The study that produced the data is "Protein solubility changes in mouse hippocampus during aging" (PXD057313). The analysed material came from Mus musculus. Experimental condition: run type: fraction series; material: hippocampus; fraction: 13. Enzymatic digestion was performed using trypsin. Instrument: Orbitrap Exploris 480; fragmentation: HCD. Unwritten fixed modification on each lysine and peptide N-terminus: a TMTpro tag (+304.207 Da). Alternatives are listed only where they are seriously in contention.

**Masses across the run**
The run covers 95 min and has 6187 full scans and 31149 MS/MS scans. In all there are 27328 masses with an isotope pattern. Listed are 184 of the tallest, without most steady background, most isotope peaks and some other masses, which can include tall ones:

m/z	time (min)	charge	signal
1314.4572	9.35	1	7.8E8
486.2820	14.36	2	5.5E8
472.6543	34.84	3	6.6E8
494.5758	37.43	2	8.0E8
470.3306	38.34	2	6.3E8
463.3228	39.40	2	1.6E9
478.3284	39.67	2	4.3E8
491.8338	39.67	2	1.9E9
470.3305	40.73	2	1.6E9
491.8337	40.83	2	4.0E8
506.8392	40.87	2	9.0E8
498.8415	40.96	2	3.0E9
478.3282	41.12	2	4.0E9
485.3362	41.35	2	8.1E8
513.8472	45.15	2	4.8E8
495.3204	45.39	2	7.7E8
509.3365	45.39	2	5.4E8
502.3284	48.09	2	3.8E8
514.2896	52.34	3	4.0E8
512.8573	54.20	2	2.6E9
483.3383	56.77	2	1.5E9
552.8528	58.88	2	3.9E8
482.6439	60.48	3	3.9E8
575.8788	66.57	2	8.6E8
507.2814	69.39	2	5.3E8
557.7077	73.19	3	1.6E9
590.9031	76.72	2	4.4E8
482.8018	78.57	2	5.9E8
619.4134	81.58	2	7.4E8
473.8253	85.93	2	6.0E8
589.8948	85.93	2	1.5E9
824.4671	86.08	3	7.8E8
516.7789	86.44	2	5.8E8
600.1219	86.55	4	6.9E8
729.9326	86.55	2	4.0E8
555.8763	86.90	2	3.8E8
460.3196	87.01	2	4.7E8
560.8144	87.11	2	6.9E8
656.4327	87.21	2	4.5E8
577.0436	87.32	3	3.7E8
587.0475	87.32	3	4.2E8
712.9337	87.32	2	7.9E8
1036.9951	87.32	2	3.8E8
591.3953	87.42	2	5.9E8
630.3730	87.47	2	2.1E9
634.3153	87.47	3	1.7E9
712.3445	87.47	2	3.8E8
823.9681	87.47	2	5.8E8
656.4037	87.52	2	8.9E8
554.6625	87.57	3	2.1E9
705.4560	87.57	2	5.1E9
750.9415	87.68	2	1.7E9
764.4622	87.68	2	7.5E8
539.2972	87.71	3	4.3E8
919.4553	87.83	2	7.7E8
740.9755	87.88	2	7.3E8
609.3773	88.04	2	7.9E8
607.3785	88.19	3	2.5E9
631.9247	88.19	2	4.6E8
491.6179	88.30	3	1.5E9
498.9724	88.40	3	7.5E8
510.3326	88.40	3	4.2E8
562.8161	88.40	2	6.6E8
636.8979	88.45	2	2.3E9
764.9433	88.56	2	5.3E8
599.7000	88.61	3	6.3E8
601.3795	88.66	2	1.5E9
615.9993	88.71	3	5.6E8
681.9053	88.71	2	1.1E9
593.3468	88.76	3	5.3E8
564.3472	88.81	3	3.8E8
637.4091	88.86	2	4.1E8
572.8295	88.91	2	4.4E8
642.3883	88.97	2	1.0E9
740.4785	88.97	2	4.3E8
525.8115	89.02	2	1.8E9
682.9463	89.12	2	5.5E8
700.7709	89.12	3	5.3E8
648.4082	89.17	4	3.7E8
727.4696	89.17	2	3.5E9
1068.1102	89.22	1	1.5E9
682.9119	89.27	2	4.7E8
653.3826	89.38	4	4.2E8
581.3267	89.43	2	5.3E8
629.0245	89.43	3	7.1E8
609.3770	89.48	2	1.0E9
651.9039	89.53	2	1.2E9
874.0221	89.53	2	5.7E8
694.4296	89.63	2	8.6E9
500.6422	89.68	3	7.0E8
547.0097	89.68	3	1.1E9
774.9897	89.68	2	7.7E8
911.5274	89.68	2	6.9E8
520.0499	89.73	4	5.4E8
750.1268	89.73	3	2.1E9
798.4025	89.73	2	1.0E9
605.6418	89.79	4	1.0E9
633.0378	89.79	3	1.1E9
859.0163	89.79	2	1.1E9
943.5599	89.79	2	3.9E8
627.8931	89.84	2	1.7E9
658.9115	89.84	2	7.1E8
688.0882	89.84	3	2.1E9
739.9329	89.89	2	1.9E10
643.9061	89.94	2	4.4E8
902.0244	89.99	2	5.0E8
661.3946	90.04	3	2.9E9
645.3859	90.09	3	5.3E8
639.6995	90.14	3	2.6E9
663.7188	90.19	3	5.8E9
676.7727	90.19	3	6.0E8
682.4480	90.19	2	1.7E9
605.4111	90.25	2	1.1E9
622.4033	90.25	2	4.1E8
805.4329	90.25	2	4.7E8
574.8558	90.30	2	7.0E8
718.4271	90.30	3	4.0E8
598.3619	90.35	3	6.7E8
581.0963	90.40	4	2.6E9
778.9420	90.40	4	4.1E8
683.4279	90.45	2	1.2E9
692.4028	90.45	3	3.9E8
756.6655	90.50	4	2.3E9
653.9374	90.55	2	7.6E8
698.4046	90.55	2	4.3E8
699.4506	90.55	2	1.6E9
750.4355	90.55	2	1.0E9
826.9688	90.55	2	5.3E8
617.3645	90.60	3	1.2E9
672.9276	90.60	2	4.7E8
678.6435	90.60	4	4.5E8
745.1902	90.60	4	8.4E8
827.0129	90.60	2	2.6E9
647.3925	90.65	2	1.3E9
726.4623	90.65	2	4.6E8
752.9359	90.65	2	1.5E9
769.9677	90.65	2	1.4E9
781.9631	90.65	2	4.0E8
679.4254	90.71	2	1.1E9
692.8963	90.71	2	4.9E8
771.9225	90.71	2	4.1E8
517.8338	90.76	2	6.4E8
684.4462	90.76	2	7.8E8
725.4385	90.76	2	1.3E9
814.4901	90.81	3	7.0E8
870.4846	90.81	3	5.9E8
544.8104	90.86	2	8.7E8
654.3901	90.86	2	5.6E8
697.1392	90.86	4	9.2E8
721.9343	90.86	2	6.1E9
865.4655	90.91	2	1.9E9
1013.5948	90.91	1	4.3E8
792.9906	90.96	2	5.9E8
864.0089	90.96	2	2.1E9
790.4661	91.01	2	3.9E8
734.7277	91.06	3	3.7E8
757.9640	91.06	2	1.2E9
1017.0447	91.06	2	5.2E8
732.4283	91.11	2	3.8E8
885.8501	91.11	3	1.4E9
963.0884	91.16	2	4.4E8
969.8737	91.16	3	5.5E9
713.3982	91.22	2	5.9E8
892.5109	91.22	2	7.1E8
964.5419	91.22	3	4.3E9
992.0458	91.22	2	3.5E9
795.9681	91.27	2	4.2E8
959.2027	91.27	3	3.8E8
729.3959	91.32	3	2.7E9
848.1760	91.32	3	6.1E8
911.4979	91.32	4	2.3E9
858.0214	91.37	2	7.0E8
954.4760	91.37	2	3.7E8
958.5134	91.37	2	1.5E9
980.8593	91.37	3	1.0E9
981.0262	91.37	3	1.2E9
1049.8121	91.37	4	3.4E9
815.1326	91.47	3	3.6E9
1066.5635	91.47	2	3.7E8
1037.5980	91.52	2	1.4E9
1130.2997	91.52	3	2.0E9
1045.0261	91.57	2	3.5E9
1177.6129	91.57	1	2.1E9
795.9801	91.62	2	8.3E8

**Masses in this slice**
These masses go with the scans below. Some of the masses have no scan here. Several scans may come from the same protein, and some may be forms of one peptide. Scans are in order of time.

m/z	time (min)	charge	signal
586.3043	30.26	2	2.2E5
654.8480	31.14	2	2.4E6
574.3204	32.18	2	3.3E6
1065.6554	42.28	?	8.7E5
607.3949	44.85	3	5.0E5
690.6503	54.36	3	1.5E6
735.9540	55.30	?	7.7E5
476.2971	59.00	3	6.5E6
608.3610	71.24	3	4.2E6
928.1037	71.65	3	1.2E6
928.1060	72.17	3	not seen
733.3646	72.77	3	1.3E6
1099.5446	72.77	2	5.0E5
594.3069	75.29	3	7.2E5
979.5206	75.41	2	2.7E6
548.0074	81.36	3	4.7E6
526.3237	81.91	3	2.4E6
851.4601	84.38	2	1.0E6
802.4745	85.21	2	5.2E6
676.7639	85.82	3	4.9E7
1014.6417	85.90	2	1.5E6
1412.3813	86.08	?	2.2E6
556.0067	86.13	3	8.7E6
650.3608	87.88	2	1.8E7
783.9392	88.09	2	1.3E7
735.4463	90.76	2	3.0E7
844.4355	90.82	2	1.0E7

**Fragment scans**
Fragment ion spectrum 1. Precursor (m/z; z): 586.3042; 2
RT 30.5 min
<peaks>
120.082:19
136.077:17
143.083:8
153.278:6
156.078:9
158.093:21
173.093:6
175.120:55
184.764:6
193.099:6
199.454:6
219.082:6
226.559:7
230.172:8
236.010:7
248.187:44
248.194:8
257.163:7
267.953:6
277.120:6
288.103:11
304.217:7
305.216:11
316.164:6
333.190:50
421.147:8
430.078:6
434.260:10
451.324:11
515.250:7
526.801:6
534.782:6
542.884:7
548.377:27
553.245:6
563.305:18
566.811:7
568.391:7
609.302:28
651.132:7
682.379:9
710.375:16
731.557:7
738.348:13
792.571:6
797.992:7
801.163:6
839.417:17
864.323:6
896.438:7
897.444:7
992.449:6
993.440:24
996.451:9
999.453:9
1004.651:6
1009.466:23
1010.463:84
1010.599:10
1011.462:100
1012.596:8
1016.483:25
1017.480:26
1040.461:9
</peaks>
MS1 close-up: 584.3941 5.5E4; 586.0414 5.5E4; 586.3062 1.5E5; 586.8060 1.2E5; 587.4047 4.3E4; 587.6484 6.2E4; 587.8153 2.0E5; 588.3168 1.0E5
Proposed sequence: EEFEGTR
Probability: 0.95
Alternative assignments: none
What each peak is: 175.120 y1 | 333.190 y3 | 609.302 y5 | 738.348 y6 | 434.260 b1 | 563.305 b2 | 710.375 b3 | 839.417 b4 | 896.438 b5 | 158.093 y1-NH3 | 316.164 y3-NH3 | 682.379 a3 | 120.082 F immonium | 305.216 whole tag | 897.444 b5 13C

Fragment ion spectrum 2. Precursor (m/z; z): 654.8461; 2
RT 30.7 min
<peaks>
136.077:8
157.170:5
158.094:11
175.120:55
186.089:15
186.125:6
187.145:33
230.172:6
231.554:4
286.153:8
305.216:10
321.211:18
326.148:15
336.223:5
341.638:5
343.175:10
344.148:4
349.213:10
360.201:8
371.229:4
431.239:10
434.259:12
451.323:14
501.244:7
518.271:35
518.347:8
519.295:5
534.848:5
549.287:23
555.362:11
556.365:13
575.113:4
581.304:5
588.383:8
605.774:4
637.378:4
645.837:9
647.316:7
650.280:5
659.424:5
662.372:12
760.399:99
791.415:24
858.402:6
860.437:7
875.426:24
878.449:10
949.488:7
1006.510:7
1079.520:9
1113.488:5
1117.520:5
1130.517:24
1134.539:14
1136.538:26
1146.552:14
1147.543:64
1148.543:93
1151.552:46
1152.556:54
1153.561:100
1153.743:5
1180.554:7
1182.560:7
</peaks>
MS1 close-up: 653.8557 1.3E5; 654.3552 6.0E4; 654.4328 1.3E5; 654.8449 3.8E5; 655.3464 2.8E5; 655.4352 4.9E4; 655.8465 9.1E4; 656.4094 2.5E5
Proposed sequence: EDLESAGQR
Probability: 0.99
Alternative assignments: none
What each peak is: 175.120 y1 | 360.201 y3 | 431.239 y4 | 518.271 y5 | 647.316 y6 | 760.399 y7 | 875.426 y8 | 434.259 b1 | 549.287 b2 | 662.372 b3 | 791.415 b4 | 878.449 b5 | 949.488 b6 | 1006.510 b7 | 158.094 y1-NH3 | 286.153 y2-NH3 | 343.175 y3-NH3 | 501.244 y5-NH3 | 858.402 y8-NH3 | 860.437 b5-H2O | 645.837 precursor-H2O(2+) | 305.216 whole tag

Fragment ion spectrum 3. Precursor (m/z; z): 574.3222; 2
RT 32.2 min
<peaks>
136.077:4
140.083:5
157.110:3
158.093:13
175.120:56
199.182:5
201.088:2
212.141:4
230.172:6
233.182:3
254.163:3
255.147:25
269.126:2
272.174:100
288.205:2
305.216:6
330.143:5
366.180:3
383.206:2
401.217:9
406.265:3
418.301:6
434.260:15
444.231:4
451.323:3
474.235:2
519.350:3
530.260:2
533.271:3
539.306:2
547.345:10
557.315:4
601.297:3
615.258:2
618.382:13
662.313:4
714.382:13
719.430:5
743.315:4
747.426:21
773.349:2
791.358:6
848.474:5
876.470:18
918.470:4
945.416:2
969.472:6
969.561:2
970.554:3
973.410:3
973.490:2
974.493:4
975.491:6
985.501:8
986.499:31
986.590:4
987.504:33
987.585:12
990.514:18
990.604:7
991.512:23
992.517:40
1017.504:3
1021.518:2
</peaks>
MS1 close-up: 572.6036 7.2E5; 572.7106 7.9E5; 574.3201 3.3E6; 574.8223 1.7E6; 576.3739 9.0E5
Proposed sequence: EIAEEPR
Probability: 0.99
Alternative assignments: none
What each peak is: 175.120 y1 | 272.174 y2 | 401.217 y3 | 530.260 y4 | 601.297 y5 | 714.382 y6 | 434.260 b1 | 547.345 b2 | 618.382 b3 | 747.426 b4 | 876.470 b5 | 157.110 y1-H2O | 158.093 y1-NH3 | 254.163 y2-H2O | 255.147 y2-NH3 | 383.206 y3-H2O | 406.265 a1 | 519.350 a2 | 719.430 a4 | 848.474 a5 | 201.088 int AE | 305.216 whole tag

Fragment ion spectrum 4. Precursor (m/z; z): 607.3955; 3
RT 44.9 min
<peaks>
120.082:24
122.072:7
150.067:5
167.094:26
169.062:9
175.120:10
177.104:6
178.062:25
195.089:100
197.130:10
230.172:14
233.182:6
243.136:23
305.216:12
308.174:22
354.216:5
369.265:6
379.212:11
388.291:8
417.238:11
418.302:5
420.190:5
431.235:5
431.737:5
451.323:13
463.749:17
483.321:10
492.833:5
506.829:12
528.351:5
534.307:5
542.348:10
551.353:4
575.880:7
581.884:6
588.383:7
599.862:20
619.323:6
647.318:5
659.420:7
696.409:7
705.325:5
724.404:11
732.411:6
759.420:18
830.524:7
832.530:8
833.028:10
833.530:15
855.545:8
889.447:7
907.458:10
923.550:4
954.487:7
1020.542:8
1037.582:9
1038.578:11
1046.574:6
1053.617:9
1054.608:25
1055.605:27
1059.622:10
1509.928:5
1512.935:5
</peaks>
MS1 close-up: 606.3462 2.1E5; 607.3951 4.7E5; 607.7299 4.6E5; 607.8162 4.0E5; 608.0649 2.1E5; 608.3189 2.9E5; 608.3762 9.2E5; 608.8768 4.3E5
Proposed sequence: KVEPVAHK
Probability: 0.75
Alternative assignments: none
What each peak is: 451.323 y1 | 588.383 y2 | 659.420 y3 | 855.545 y5 | 369.265 b1(2+) | 483.321 b3(2+) | 305.216 whole tag

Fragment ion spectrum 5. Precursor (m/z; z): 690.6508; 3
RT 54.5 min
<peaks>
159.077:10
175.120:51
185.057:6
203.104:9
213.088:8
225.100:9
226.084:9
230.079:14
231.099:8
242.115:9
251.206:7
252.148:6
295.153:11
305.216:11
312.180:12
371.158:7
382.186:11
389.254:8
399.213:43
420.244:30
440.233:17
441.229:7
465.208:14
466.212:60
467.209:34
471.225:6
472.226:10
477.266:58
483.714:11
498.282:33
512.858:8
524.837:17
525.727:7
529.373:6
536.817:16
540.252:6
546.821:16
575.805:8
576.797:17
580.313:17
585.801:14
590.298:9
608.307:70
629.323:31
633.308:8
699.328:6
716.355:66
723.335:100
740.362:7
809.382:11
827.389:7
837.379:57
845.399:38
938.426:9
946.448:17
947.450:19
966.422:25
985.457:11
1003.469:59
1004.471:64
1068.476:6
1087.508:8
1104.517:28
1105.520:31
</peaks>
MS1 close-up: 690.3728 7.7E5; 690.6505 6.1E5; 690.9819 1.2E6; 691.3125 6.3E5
Proposed sequence: DGMDNETGTESMVSHR
Probability: 0.99
Alternative assignments: none
What each peak is: 175.120 y1 | 312.180 y2 | 399.213 y3 | 498.282 y4 | 629.323 y5 | 716.355 y6 | 845.399 y7 | 946.448 y8 | 1003.469 y9 | 1104.517 y10 | 420.244 b1 | 477.266 b2 | 608.307 b3 | 723.335 b4 | 837.379 b5 | 966.422 b6 | 295.153 y2-NH3 | 382.186 y3-NH3 | 699.328 y6-NH3 | 827.389 y7-H2O | 985.457 y9-H2O | 590.298 b3-H2O | 580.313 a3 | 809.382 a5 | 938.426 a6 | 159.077 int TG | 203.104 int ET-CO | 213.088 int ET-H2O | 225.100 int SH | 230.079 int DN | 231.099 int ET | 305.216 whole tag | 947.450 y8 13C | 1004.471 y9 13C | 1105.520 y10 13C

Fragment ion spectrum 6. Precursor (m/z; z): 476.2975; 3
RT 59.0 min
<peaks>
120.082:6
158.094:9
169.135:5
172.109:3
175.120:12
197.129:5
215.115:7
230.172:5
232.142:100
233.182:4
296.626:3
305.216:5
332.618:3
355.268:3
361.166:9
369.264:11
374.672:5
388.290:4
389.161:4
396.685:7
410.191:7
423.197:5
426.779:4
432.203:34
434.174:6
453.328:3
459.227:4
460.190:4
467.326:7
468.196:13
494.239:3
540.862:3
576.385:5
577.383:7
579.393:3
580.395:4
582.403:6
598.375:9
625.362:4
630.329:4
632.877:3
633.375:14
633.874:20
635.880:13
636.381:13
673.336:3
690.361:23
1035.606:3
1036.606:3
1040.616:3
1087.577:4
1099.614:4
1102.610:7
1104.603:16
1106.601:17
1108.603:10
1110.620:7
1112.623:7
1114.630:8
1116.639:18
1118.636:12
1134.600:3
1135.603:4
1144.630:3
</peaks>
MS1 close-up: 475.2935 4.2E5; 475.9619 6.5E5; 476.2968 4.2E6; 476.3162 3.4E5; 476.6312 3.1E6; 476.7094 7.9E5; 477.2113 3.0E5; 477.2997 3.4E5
Proposed sequence: KPVFDGR
Probability: 0.95
Alternative assignments: none
What each peak is: 175.120 y1 | 232.142 y2 | 494.239 y4 | 690.361 y6 | 369.264 b1(2+) | 467.326 b3(2+) | 540.862 b4(2+) | 598.375 b5(2+) | 158.094 y1-NH3 | 215.115 y2-NH3 | 673.336 y6-NH3 | 459.227 int PVFD | 120.082 F immonium | 305.216 whole tag

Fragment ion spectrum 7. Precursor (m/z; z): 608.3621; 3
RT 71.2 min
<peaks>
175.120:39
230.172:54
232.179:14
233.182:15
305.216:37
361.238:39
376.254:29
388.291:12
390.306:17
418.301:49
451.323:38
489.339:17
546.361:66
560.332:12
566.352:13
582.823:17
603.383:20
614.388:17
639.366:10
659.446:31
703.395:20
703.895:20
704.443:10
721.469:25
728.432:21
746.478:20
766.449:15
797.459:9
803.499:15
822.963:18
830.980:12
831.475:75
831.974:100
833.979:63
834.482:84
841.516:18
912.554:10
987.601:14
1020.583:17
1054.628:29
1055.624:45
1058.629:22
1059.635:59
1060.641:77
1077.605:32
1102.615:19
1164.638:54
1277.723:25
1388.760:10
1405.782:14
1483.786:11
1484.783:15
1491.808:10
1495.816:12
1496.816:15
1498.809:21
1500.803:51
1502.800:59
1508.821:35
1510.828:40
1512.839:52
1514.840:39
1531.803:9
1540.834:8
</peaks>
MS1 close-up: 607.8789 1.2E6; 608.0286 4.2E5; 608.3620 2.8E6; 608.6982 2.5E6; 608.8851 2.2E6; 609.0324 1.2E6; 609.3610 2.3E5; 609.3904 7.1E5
Proposed sequence: LQLSGPSDNKR
Probability: 0.99
Alternative assignments: none
What each peak is: 175.120 y1 | 721.469 y3 | 361.238 y3(2+) | 1020.583 y6 | 1077.605 y7 | 1164.638 y8 | 582.823 y8(2+) | 1277.723 y9 | 639.366 y9(2+) | 1405.782 y10 | 703.395 y10(2+) | 418.301 b1 | 546.361 b2 | 659.446 b3 | 746.478 b4 | 803.499 b5 | 1102.615 b8 | 704.443 y3-NH3 | 1388.760 y10-NH3 | 390.306 a1 | 305.216 whole tag | 703.895 y10(2+) 13C

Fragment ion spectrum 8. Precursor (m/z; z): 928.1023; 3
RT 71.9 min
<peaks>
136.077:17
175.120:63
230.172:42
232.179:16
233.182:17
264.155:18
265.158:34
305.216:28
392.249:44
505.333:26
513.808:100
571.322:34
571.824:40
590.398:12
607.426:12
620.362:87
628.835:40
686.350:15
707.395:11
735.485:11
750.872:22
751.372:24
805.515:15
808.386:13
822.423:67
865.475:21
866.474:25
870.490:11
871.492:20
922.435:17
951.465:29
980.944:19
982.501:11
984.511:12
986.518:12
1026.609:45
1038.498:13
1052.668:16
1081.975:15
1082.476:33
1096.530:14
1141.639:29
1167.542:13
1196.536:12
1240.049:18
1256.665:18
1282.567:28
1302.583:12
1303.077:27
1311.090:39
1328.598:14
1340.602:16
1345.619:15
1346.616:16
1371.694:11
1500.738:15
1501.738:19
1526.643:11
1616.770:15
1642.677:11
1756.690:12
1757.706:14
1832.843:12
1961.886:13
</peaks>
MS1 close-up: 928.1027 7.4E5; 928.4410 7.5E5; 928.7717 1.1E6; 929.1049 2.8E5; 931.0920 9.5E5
Proposed sequence: SLDSDESEDEDDDYQQKR
Probability: 0.99
Alternative assignments: none
What each peak is: 175.120 y1 | 607.426 y2 | 735.485 y3 | 1026.609 y5 | 513.808 y5(2+) | 1141.639 y6 | 571.322 y6(2+) | 1256.665 y7 | 628.835 y7(2+) | 1371.694 y8 | 686.350 y8(2+) | 1500.738 y9 | 750.872 y9(2+) | 808.386 y10(2+) | 980.944 y13(2+) | 1081.975 y15(2+) | 392.249 b1 | 505.333 b2 | 620.362 b3 | 707.395 b4 | 822.423 b5 | 951.465 b6 | 1038.498 b7 | 1167.542 b8 | 1282.567 b9 | 1526.643 b11 | 1756.690 b13 | 590.398 y2-NH3 | 922.435 precursor-NH3(3+) | 136.077 Y immonium | 305.216 whole tag | 571.824 y6(2+) 13C | 751.372 y9(2+) 13C | 1082.476 y15(2+) 13C | 1501.738 y9 13C | 1757.706 b13 13C

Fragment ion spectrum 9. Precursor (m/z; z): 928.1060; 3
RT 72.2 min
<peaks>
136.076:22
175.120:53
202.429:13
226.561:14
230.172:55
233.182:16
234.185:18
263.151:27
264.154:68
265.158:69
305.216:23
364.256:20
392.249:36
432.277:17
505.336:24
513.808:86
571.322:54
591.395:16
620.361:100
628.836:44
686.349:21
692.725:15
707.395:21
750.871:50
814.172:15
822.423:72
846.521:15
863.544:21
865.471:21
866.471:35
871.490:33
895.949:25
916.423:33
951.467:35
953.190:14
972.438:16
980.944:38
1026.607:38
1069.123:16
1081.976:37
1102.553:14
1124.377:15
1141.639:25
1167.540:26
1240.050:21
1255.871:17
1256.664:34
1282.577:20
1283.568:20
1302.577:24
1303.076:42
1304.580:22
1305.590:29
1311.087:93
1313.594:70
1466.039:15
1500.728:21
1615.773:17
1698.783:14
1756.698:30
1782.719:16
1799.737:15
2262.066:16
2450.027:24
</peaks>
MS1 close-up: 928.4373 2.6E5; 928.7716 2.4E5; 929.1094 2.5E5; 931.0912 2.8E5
Same precursor as scan 8 and at about the same time. The peaks in common include scan 8's y6(2+), y7, y7(2+), y8(2+), y9, y9(2+), y13(2+) and y15(2+).
Proposed sequence: SLDSDESEDEDDDYQQKR
Probability: 0.99
Alternative assignments: none
What each peak is: 175.120 y1 | 863.544 y4 | 432.277 y4(2+) | 1026.607 y5 | 513.808 y5(2+) | 1141.639 y6 | 571.322 y6(2+) | 1256.664 y7 | 628.836 y7(2+) | 686.349 y8(2+) | 1500.728 y9 | 750.871 y9(2+) | 1615.773 y10 | 916.423 y12(2+) | 980.944 y13(2+) | 1081.976 y15(2+) | 392.249 b1 | 505.336 b2 | 620.361 b3 | 707.395 b4 | 822.423 b5 | 951.467 b6 | 1167.540 b8 | 1282.577 b9 | 1756.698 b13 | 846.521 y4-NH3 | 972.438 y13-NH3(2+) | 364.256 a1 | 136.076 Y immonium | 305.216 whole tag

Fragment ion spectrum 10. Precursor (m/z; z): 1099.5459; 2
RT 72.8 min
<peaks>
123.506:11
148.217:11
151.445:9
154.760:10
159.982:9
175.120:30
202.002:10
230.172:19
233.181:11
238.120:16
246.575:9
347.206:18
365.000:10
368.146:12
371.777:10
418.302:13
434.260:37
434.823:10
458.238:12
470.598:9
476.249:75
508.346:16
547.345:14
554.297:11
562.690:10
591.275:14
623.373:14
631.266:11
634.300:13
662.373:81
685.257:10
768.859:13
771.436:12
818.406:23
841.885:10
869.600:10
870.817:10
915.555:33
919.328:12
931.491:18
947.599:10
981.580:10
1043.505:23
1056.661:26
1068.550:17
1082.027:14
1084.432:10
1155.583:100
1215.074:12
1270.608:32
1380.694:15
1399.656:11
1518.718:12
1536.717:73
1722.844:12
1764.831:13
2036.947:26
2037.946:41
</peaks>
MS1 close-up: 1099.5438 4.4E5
Proposed sequence: ELDHEDSHLNLDETAR
Probability: 0.99
Alternative assignments: none
What each peak is: 175.120 y1 | 347.206 y3 | 476.249 y4 | 591.275 y5 | 818.406 y7 | 931.491 y8 | 1068.550 y9 | 1155.583 y10 | 1270.608 y11 | 1399.656 y12 | 1536.717 y13 | 768.859 y13(2+) | 1764.831 y15 | 434.260 b1 | 547.345 b2 | 662.373 b3 | 1043.505 b6 | 634.300 b8(2+) | 1722.844 b12 | 458.238 y4-H2O

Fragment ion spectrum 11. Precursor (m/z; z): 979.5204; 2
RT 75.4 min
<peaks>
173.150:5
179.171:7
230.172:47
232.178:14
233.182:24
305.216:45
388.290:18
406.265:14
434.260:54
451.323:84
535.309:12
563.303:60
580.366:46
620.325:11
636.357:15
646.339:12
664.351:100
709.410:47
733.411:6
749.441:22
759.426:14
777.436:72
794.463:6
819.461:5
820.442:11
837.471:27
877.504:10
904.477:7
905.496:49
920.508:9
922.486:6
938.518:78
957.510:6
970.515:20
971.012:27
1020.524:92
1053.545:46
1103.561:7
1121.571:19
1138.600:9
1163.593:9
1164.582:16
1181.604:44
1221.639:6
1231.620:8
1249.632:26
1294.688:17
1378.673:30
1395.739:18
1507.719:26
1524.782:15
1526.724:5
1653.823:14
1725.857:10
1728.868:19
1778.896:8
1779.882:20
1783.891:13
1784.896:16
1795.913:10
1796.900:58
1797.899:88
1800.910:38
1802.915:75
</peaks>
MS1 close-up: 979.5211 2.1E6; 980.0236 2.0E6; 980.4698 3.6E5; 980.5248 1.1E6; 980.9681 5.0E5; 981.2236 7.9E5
Proposed sequence: EETIQDTQEEK
Probability: 0.99
Alternative assignments: none
What each peak is: 451.323 y1 | 580.366 y2 | 709.410 y3 | 837.471 y4 | 938.518 y5 | 1053.545 y6 | 1181.604 y7 | 1294.688 y8 | 1395.739 y9 | 1524.782 y10 | 434.260 b1 | 563.303 b2 | 664.351 b3 | 777.436 b4 | 905.496 b5 | 1020.524 b6 | 1121.571 b7 | 1249.632 b8 | 1378.673 b9 | 1507.719 b10 | 819.461 y4-H2O | 820.442 y4-NH3 | 920.508 y5-H2O | 1163.593 y7-H2O | 1164.582 y7-NH3 | 646.339 b3-H2O | 759.426 b4-H2O | 1103.561 b7-H2O | 1231.620 b8-H2O | 406.265 a1 | 535.309 a2 | 636.357 a3 | 749.441 a4 | 877.504 a5 | 1221.639 a8 | 970.515 precursor-H2O(2+) | 971.012 precursor-NH3(2+) | 305.216 whole tag

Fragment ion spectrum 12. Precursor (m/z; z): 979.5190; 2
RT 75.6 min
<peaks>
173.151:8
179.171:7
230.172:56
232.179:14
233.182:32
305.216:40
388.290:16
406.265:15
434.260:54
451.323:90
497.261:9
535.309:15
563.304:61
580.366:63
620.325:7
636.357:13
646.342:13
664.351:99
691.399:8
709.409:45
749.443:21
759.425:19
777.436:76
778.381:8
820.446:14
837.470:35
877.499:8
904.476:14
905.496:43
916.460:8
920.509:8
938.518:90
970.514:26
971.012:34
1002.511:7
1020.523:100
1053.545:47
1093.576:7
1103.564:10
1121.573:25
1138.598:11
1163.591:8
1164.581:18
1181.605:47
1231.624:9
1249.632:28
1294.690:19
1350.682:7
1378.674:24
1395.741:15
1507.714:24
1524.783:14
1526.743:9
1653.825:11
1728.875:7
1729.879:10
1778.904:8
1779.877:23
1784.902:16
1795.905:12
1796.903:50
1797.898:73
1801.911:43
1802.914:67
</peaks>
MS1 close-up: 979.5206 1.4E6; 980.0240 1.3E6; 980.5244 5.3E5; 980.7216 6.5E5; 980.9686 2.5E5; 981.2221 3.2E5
Same precursor as scan 11 and at about the same time. The peaks in common include scan 11's y3, y4, y5, y6, y7, y8, y9 and y10.
Proposed sequence: EETIQDTQEEK
Probability: 0.99
Alternative assignments: none
What each peak is: 451.323 y1 | 580.366 y2 | 709.409 y3 | 837.470 y4 | 938.518 y5 | 1053.545 y6 | 1181.605 y7 | 1294.690 y8 | 1395.741 y9 | 1524.783 y10 | 434.260 b1 | 563.304 b2 | 664.351 b3 | 777.436 b4 | 905.496 b5 | 1020.523 b6 | 1121.573 b7 | 1249.632 b8 | 1378.674 b9 | 1507.714 b10 | 691.399 y3-H2O | 820.446 y4-NH3 | 920.509 y5-H2O | 1163.591 y7-H2O | 1164.581 y7-NH3 | 646.342 b3-H2O | 759.425 b4-H2O | 1002.511 b6-H2O | 1103.564 b7-H2O | 1231.624 b8-H2O | 406.265 a1 | 535.309 a2 | 636.357 a3 | 749.443 a4 | 877.499 a5 | 1093.576 a7 | 1350.682 a9 | 970.514 precursor-H2O(2+) | 971.012 precursor-NH3(2+) | 305.216 whole tag

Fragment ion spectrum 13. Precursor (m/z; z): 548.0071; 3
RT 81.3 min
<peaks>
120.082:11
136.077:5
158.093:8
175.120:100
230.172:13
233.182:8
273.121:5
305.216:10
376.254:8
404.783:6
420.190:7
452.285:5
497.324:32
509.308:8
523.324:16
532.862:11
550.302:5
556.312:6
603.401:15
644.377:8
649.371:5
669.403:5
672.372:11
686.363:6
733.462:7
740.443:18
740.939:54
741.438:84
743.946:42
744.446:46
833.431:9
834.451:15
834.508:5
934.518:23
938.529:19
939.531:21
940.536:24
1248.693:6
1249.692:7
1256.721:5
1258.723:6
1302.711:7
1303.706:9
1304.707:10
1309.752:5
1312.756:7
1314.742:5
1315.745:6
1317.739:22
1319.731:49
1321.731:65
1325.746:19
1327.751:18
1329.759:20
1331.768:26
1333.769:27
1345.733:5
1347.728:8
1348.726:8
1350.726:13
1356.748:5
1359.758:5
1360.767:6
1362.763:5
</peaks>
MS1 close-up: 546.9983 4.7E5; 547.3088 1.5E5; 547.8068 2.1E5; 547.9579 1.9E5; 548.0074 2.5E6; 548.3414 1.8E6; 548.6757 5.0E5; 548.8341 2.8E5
Proposed sequence: AKGQVLFDR
Probability: 0.99
Alternative assignments: none
What each peak is: 175.120 y1 | 550.302 y4 | 649.371 y5 | 834.451 y7 | 376.254 b1 | 404.783 b2(2+) | 497.324 b4(2+) | 603.401 b6(2+) | 158.093 y1-NH3 | 273.121 y2-NH3 | 420.190 y3-NH3 | 120.082 F immonium | 305.216 whole tag

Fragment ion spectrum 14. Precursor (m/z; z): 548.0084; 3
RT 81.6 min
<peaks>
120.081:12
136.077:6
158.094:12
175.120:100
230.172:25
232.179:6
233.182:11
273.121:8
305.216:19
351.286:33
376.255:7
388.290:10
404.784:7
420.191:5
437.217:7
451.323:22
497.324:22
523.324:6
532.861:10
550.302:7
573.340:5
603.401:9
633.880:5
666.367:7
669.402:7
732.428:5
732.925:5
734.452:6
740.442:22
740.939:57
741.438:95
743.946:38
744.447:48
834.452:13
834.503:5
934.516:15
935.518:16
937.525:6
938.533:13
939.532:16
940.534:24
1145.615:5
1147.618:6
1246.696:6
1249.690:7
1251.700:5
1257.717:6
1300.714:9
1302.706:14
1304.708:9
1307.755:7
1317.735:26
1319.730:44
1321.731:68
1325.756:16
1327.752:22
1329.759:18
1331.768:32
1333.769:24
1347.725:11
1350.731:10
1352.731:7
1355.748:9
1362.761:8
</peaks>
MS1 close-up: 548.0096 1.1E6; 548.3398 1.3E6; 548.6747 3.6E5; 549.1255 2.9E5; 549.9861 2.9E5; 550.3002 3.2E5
Same precursor as scan 13 and at about the same time. Shared peaks include scan 13's b1, b2(2+), b4(2+), b6(2+), y1, y4 and y7.
Proposed sequence: AKGQVLFDR
Probability: 0.99
Alternative assignments: none
What each peak is: 175.120 y1 | 437.217 y3 | 550.302 y4 | 834.452 y7 | 633.880 y8(2+) | 376.255 b1 | 404.784 b2(2+) | 497.324 b4(2+) | 603.401 b6(2+) | 734.452 b8(2+) | 158.094 y1-NH3 | 273.121 y2-NH3 | 420.191 y3-NH3 | 120.081 F immonium | 305.216 whole tag

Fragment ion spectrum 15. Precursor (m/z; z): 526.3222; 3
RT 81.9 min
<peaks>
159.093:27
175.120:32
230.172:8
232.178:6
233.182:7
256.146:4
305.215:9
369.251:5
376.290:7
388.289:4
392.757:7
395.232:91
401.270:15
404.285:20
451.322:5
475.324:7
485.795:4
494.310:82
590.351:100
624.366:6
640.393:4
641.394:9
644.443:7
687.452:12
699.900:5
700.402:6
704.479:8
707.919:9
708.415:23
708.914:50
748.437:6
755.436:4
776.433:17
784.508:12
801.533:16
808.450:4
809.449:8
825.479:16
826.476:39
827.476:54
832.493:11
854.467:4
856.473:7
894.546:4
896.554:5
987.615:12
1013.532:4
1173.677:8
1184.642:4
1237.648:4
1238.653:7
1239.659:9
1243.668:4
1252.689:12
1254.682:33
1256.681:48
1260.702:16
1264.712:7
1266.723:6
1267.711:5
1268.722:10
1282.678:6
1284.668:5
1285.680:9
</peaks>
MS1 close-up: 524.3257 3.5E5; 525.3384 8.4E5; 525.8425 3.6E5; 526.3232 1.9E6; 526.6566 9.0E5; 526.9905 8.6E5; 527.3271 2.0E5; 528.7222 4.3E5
Proposed sequence: VADWPPKR
Probability: 0.99
Alternative assignments: none
What each peak is: 175.120 y1 | 704.479 y3 | 801.533 y4 | 401.270 y4(2+) | 987.615 y5 | 494.310 y5(2+) | 1173.677 y7 | 404.285 b1 | 475.324 b2 | 590.351 b3 | 776.433 b4 | 687.452 y3-NH3 | 784.508 y4-NH3 | 392.757 y4-NH3(2+) | 485.795 y5-NH3(2+) | 376.290 a1 | 748.437 a4 | 159.093 W immonium | 305.215 whole tag

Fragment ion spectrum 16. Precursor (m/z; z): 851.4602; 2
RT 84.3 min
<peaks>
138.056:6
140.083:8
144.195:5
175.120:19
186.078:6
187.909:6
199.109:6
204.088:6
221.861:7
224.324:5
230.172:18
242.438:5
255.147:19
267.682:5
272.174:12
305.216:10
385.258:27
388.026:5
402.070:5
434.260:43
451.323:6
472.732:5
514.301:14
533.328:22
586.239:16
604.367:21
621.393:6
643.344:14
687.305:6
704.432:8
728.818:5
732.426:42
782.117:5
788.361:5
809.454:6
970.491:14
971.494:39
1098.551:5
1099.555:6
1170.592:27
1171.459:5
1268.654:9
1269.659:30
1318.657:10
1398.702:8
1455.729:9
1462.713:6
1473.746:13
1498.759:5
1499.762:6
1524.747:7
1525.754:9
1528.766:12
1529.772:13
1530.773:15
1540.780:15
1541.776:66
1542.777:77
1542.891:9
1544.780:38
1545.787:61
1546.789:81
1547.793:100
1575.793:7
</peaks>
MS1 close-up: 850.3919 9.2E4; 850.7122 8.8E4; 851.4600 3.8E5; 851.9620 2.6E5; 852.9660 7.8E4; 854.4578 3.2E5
Proposed sequence: EVAQPTEEELPR
Probability: 0.99
Alternative assignments: none
What each peak is: 175.120 y1 | 272.174 y2 | 385.258 y3 | 514.301 y4 | 643.344 y5 | 970.491 y8 | 1098.551 y9 | 1268.654 y11 | 434.260 b1 | 533.328 b2 | 604.367 b3 | 732.426 b4 | 255.147 y2-NH3 | 704.432 a4 | 586.239 int PTEEE | 305.216 whole tag | 1099.555 y9 13C

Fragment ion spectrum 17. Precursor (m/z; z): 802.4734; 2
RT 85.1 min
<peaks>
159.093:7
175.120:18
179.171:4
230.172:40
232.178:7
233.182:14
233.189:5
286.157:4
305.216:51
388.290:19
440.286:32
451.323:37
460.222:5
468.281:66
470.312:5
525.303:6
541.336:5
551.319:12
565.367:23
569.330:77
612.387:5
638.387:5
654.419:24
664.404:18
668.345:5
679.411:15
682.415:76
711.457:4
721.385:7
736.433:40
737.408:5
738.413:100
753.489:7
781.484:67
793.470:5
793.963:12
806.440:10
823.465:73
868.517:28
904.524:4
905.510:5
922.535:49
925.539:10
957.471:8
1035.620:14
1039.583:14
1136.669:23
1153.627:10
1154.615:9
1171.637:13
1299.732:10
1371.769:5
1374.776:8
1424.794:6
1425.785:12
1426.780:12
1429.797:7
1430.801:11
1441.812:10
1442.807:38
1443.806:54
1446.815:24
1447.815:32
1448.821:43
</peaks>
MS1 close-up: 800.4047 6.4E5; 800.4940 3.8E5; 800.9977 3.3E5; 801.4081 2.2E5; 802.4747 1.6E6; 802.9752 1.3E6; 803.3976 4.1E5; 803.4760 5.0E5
Proposed sequence: YTIVSGNNK
Probability: 0.99
Alternative assignments: none
What each peak is: 451.323 y1 | 565.367 y2 | 679.411 y3 | 736.433 y4 | 823.465 y5 | 922.535 y6 | 1035.620 y7 | 1136.669 y8 | 468.281 b1 | 569.330 b2 | 682.415 b3 | 781.484 b4 | 868.517 b5 | 925.539 b6 | 1039.583 b7 | 1153.627 b8 | 806.440 y5-NH3 | 904.524 y6-H2O | 905.510 y6-NH3 | 551.319 b2-H2O | 664.404 b3-H2O | 440.286 a1 | 541.336 a2 | 654.419 a3 | 753.489 a4 | 793.470 precursor-H2O(2+) | 793.963 precursor-NH3(2+) | 305.216 whole tag

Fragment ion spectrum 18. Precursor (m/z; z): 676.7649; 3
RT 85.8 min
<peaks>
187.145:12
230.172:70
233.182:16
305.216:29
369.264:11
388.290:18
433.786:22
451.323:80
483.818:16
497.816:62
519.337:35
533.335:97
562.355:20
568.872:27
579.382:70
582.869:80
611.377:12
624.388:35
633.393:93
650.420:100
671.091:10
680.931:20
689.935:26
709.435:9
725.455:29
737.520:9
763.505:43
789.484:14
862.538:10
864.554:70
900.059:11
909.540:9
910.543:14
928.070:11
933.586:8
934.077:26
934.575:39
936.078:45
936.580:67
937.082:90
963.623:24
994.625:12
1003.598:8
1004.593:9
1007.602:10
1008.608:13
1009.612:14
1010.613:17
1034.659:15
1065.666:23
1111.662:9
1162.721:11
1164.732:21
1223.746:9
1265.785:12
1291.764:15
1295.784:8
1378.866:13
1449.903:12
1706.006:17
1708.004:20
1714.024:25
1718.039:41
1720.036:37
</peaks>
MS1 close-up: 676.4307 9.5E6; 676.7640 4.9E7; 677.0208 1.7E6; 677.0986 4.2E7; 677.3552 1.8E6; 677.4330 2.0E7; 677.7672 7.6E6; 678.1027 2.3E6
Proposed sequence: KEQAVTLAQK
Probability: 0.99
Alternative assignments: none
What each peak is: 451.323 y1 | 579.382 y2 | 650.420 y3 | 763.505 y4 | 864.554 y5 | 963.623 y6 | 1034.659 y7 | 1162.721 y8 | 1291.764 y9 | 737.520 b1 | 369.264 b1(2+) | 433.786 b2(2+) | 994.625 b3 | 497.816 b3(2+) | 1065.666 b4 | 533.335 b4(2+) | 1164.732 b5 | 582.869 b5(2+) | 1265.785 b6 | 633.393 b6(2+) | 1378.866 b7 | 689.935 b7(2+) | 1449.903 b8 | 725.455 b8(2+) | 789.484 b9(2+) | 562.355 y2-NH3 | 624.388 b6-H2O(2+) | 680.931 b7-H2O(2+) | 671.091 precursor-NH3(3+) | 305.216 whole tag

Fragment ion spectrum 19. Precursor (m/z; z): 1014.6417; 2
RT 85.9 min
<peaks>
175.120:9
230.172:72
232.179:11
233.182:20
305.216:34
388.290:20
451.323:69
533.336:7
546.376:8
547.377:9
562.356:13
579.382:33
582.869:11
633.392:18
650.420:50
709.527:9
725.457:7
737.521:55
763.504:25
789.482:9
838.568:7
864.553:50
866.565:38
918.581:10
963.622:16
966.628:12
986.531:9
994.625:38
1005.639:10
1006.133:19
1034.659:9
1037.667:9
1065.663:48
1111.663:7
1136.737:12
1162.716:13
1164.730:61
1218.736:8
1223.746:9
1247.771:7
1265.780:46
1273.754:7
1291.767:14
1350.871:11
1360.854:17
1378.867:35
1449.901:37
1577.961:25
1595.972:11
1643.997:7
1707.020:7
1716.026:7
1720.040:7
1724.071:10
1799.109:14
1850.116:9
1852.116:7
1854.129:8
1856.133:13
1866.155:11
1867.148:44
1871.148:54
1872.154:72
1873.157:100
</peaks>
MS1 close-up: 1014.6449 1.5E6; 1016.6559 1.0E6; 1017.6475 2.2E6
Same neutral mass as scan 18, at another charge and at about the same time. Recurring here: that scan's y2, y3, y4, y5, y6, y7, y8 and y9.
Proposed sequence: KEQAVTLAQK
Probability: 0.99
Alternative assignments: none
What each peak is: 451.323 y1 | 579.382 y2 | 650.420 y3 | 763.504 y4 | 864.553 y5 | 963.622 y6 | 1034.659 y7 | 1162.716 y8 | 1291.767 y9 | 737.521 b1 | 866.565 b2 | 994.625 b3 | 1065.663 b4 | 1164.730 b5 | 582.869 b5(2+) | 1265.780 b6 | 633.392 b6(2+) | 1378.867 b7 | 1449.901 b8 | 725.457 b8(2+) | 1577.961 b9 | 789.482 b9(2+) | 562.356 y2-NH3 | 1273.754 y9-H2O | 1247.771 b6-H2O | 1360.854 b7-H2O | 709.527 a1 | 838.568 a2 | 966.628 a3 | 1037.667 a4 | 1136.737 a5 | 1350.871 a7 | 1005.639 precursor-H2O(2+) | 1006.133 precursor-NH3(2+) | 305.216 whole tag

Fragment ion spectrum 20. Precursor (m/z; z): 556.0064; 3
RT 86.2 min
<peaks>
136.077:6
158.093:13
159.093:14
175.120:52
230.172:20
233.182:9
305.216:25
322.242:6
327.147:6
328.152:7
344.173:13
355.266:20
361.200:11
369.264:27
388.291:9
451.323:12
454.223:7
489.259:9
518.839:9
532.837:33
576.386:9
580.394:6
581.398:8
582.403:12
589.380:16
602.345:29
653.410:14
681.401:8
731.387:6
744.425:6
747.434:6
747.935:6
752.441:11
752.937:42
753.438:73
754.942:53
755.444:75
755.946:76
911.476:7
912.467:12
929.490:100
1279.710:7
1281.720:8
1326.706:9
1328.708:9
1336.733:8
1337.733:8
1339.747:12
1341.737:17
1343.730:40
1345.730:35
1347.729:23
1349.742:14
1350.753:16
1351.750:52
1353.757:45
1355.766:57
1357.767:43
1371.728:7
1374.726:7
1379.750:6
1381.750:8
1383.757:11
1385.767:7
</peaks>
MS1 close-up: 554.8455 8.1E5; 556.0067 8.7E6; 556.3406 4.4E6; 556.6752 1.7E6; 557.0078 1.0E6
Proposed sequence: KPTEIQWR
Probability: 0.99
Alternative assignments: none
What each peak is: 175.120 y1 | 361.200 y2 | 489.259 y3 | 602.345 y4 | 731.387 y5 | 929.490 y7 | 369.264 b1(2+) | 532.837 b4(2+) | 589.380 b5(2+) | 653.410 b6(2+) | 158.093 y1-NH3 | 344.173 y2-NH3 | 911.476 y7-H2O | 912.467 y7-NH3 | 328.152 int PTE | 159.093 W immonium | 305.216 whole tag

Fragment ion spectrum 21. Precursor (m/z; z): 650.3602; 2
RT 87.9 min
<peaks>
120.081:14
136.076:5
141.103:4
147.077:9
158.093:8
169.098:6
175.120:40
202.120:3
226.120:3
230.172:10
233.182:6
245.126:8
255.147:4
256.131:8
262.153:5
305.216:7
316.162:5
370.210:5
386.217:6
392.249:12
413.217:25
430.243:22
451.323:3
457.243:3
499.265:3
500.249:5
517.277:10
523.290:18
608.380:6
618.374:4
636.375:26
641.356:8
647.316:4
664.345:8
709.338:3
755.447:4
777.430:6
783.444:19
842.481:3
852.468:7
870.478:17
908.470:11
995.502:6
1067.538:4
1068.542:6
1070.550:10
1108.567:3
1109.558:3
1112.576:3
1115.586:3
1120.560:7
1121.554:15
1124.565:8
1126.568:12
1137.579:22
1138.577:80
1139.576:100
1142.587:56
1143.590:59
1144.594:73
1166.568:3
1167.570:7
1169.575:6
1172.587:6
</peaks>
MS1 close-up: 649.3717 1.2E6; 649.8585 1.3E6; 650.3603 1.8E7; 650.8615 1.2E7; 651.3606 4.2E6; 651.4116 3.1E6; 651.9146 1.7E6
Proposed sequence: SMIFSPASR
Probability: 0.99
Alternative assignments: none
What each peak is: 175.120 y1 | 262.153 y2 | 430.243 y4 | 517.277 y5 | 664.345 y6 | 777.430 y7 | 908.470 y8 | 392.249 b1 | 523.290 b2 | 636.375 b3 | 783.444 b4 | 870.478 b5 | 158.093 y1-NH3 | 245.126 y2-NH3 | 316.162 y3-NH3 | 413.217 y4-NH3 | 499.265 y5-H2O | 500.249 y5-NH3 | 647.316 y6-NH3 | 852.468 b5-H2O | 608.380 a3 | 755.447 a4 | 842.481 a5 | 641.356 precursor-H2O(2+) | 256.131 int SPA | 120.081 F immonium | 305.216 whole tag

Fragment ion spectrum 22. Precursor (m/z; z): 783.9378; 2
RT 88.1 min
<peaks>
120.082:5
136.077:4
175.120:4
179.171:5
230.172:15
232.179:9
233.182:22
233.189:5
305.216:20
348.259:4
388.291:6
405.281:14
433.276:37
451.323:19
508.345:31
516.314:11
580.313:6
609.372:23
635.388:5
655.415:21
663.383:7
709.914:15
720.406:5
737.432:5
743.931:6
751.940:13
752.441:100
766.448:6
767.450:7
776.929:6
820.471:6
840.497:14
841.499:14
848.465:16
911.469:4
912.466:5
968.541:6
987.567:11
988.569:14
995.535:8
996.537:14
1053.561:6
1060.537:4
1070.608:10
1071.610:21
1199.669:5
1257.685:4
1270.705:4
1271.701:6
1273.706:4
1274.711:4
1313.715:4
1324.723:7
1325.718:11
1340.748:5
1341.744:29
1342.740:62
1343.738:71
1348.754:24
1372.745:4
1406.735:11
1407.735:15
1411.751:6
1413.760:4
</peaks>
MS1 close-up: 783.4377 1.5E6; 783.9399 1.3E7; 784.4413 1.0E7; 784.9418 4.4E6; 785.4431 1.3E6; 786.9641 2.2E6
Proposed sequence: QM[Oxidation]FGQFGK
Probability: 0.99
Alternative assignments: none
What each peak is: 451.323 y1 | 508.345 y2 | 655.415 y3 | 840.497 y5 | 987.567 y6 | 433.276 b1 | 580.313 b2 | 912.466 b5 | 766.448 y4-NH3 | 1070.608 y7-CH4SO | 516.314 b2-CH4SO | 663.383 b3-CH4SO | 720.406 b4-CH4SO | 848.465 b5-CH4SO | 995.535 b6-CH4SO | 405.281 a1 | 751.940 precursor-CH4SO(2+) | 120.082 F immonium | 305.216 whole tag | 841.499 y5 13C

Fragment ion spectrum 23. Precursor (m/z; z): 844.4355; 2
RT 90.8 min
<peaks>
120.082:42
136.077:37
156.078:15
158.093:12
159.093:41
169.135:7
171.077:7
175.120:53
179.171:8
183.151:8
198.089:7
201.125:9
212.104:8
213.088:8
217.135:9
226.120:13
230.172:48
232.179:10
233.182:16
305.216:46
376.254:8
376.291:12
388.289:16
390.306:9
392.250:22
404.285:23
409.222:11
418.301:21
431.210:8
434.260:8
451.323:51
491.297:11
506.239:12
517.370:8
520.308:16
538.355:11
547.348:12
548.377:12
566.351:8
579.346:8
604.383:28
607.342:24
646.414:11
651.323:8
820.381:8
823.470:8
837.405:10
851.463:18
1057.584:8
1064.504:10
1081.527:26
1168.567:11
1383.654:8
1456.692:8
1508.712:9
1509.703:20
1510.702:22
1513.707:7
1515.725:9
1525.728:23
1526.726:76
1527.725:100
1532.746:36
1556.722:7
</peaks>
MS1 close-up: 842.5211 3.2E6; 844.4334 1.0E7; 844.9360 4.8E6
Proposed sequence: SQSPFWQNFSR
Probability: 0.99
Alternative assignments: none
What each peak is: 175.120 y1 | 409.222 y3 | 651.323 y5 | 837.405 y6 | 1081.527 y8 | 1168.567 y9 | 392.250 b1 | 520.308 b2 | 607.342 b3 | 851.463 b5 | 158.093 y1-NH3 | 506.239 y4-NH3 | 820.381 y6-NH3 | 1064.504 y8-NH3 | 579.346 a3 | 823.470 a5 | 431.210 int PFW | 120.082 F immonium | 159.093 W immonium | 305.216 whole tag

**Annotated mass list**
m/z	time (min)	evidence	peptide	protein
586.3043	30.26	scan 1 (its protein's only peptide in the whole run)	EEFEGTR	Syne2 (rests on one peptide)
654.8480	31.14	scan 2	EDLESAGQR	Cracd
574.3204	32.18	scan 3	EIAEEPR	Cracd
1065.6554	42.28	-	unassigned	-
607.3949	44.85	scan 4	KVEPVAHK (uncertain)	Epb41l2, if the peptide is right
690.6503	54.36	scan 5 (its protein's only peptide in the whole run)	DGMDNETGTESMVSHR	Dvl1 (rests on one peptide)
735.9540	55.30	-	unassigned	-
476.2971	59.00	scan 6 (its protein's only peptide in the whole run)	KPVFDGR	Ago2 (rests on one peptide)
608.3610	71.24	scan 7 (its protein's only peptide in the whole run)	LQLSGPSDNKR	Fam171a2 (rests on one peptide)
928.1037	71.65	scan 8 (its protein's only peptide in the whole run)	SLDSDESEDEDDDYQQKR	Pdap1 (rests on one peptide)
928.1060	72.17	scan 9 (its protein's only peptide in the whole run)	SLDSDESEDEDDDYQQKR	Pdap1 (rests on one peptide)
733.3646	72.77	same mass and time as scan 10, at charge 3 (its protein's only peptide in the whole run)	ELDHEDSHLNLDETAR	Brd9 (rests on one peptide)
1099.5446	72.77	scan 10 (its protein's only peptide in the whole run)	ELDHEDSHLNLDETAR	Brd9 (rests on one peptide)
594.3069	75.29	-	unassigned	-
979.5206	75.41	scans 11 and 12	EETIQDTQEEK	Epb41l2
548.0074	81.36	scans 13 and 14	AKGQVLFDR	Epb41l2
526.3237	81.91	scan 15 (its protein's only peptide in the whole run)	VADWPPKR	Sipa1l3 (rests on one peptide)
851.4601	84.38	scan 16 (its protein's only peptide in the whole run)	EVAQPTEEELPR	Parvg (rests on one peptide)
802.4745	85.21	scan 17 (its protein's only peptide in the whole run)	YTIVSGNNK	Pcdh9 (rests on one peptide)
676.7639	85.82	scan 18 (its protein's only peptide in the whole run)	KEQAVTLAQK	Sucla2 (rests on one peptide)
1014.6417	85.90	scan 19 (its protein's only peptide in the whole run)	KEQAVTLAQK	Sucla2 (rests on one peptide)
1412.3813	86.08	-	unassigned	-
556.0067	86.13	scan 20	KPTEIQWR	Mrpl24
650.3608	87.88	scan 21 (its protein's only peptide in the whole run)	SMIFSPASR	Stim2 (rests on one peptide)
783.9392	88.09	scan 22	QM[Oxidation]FGQFGK	Rbfox1 (or a close relative)
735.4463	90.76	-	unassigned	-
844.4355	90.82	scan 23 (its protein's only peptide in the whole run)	SQSPFWQNFSR	Arhgef9 (rests on one peptide)

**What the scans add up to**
- Scans 2 and 3: 2 peptides of Capping protein-inhibiting regulator of actin dynamics (Cracd, Q5PR69). These scans cover residues 525-540 of its 1291 residues.
- Scans 11, 12, 13 and 14: 2 peptides of Band 4.1-like protein 2 (Epb41l2, O70318). These scans cover residues 167-177 and 231-239 of its 988 residues. Scan 4 may belong here too.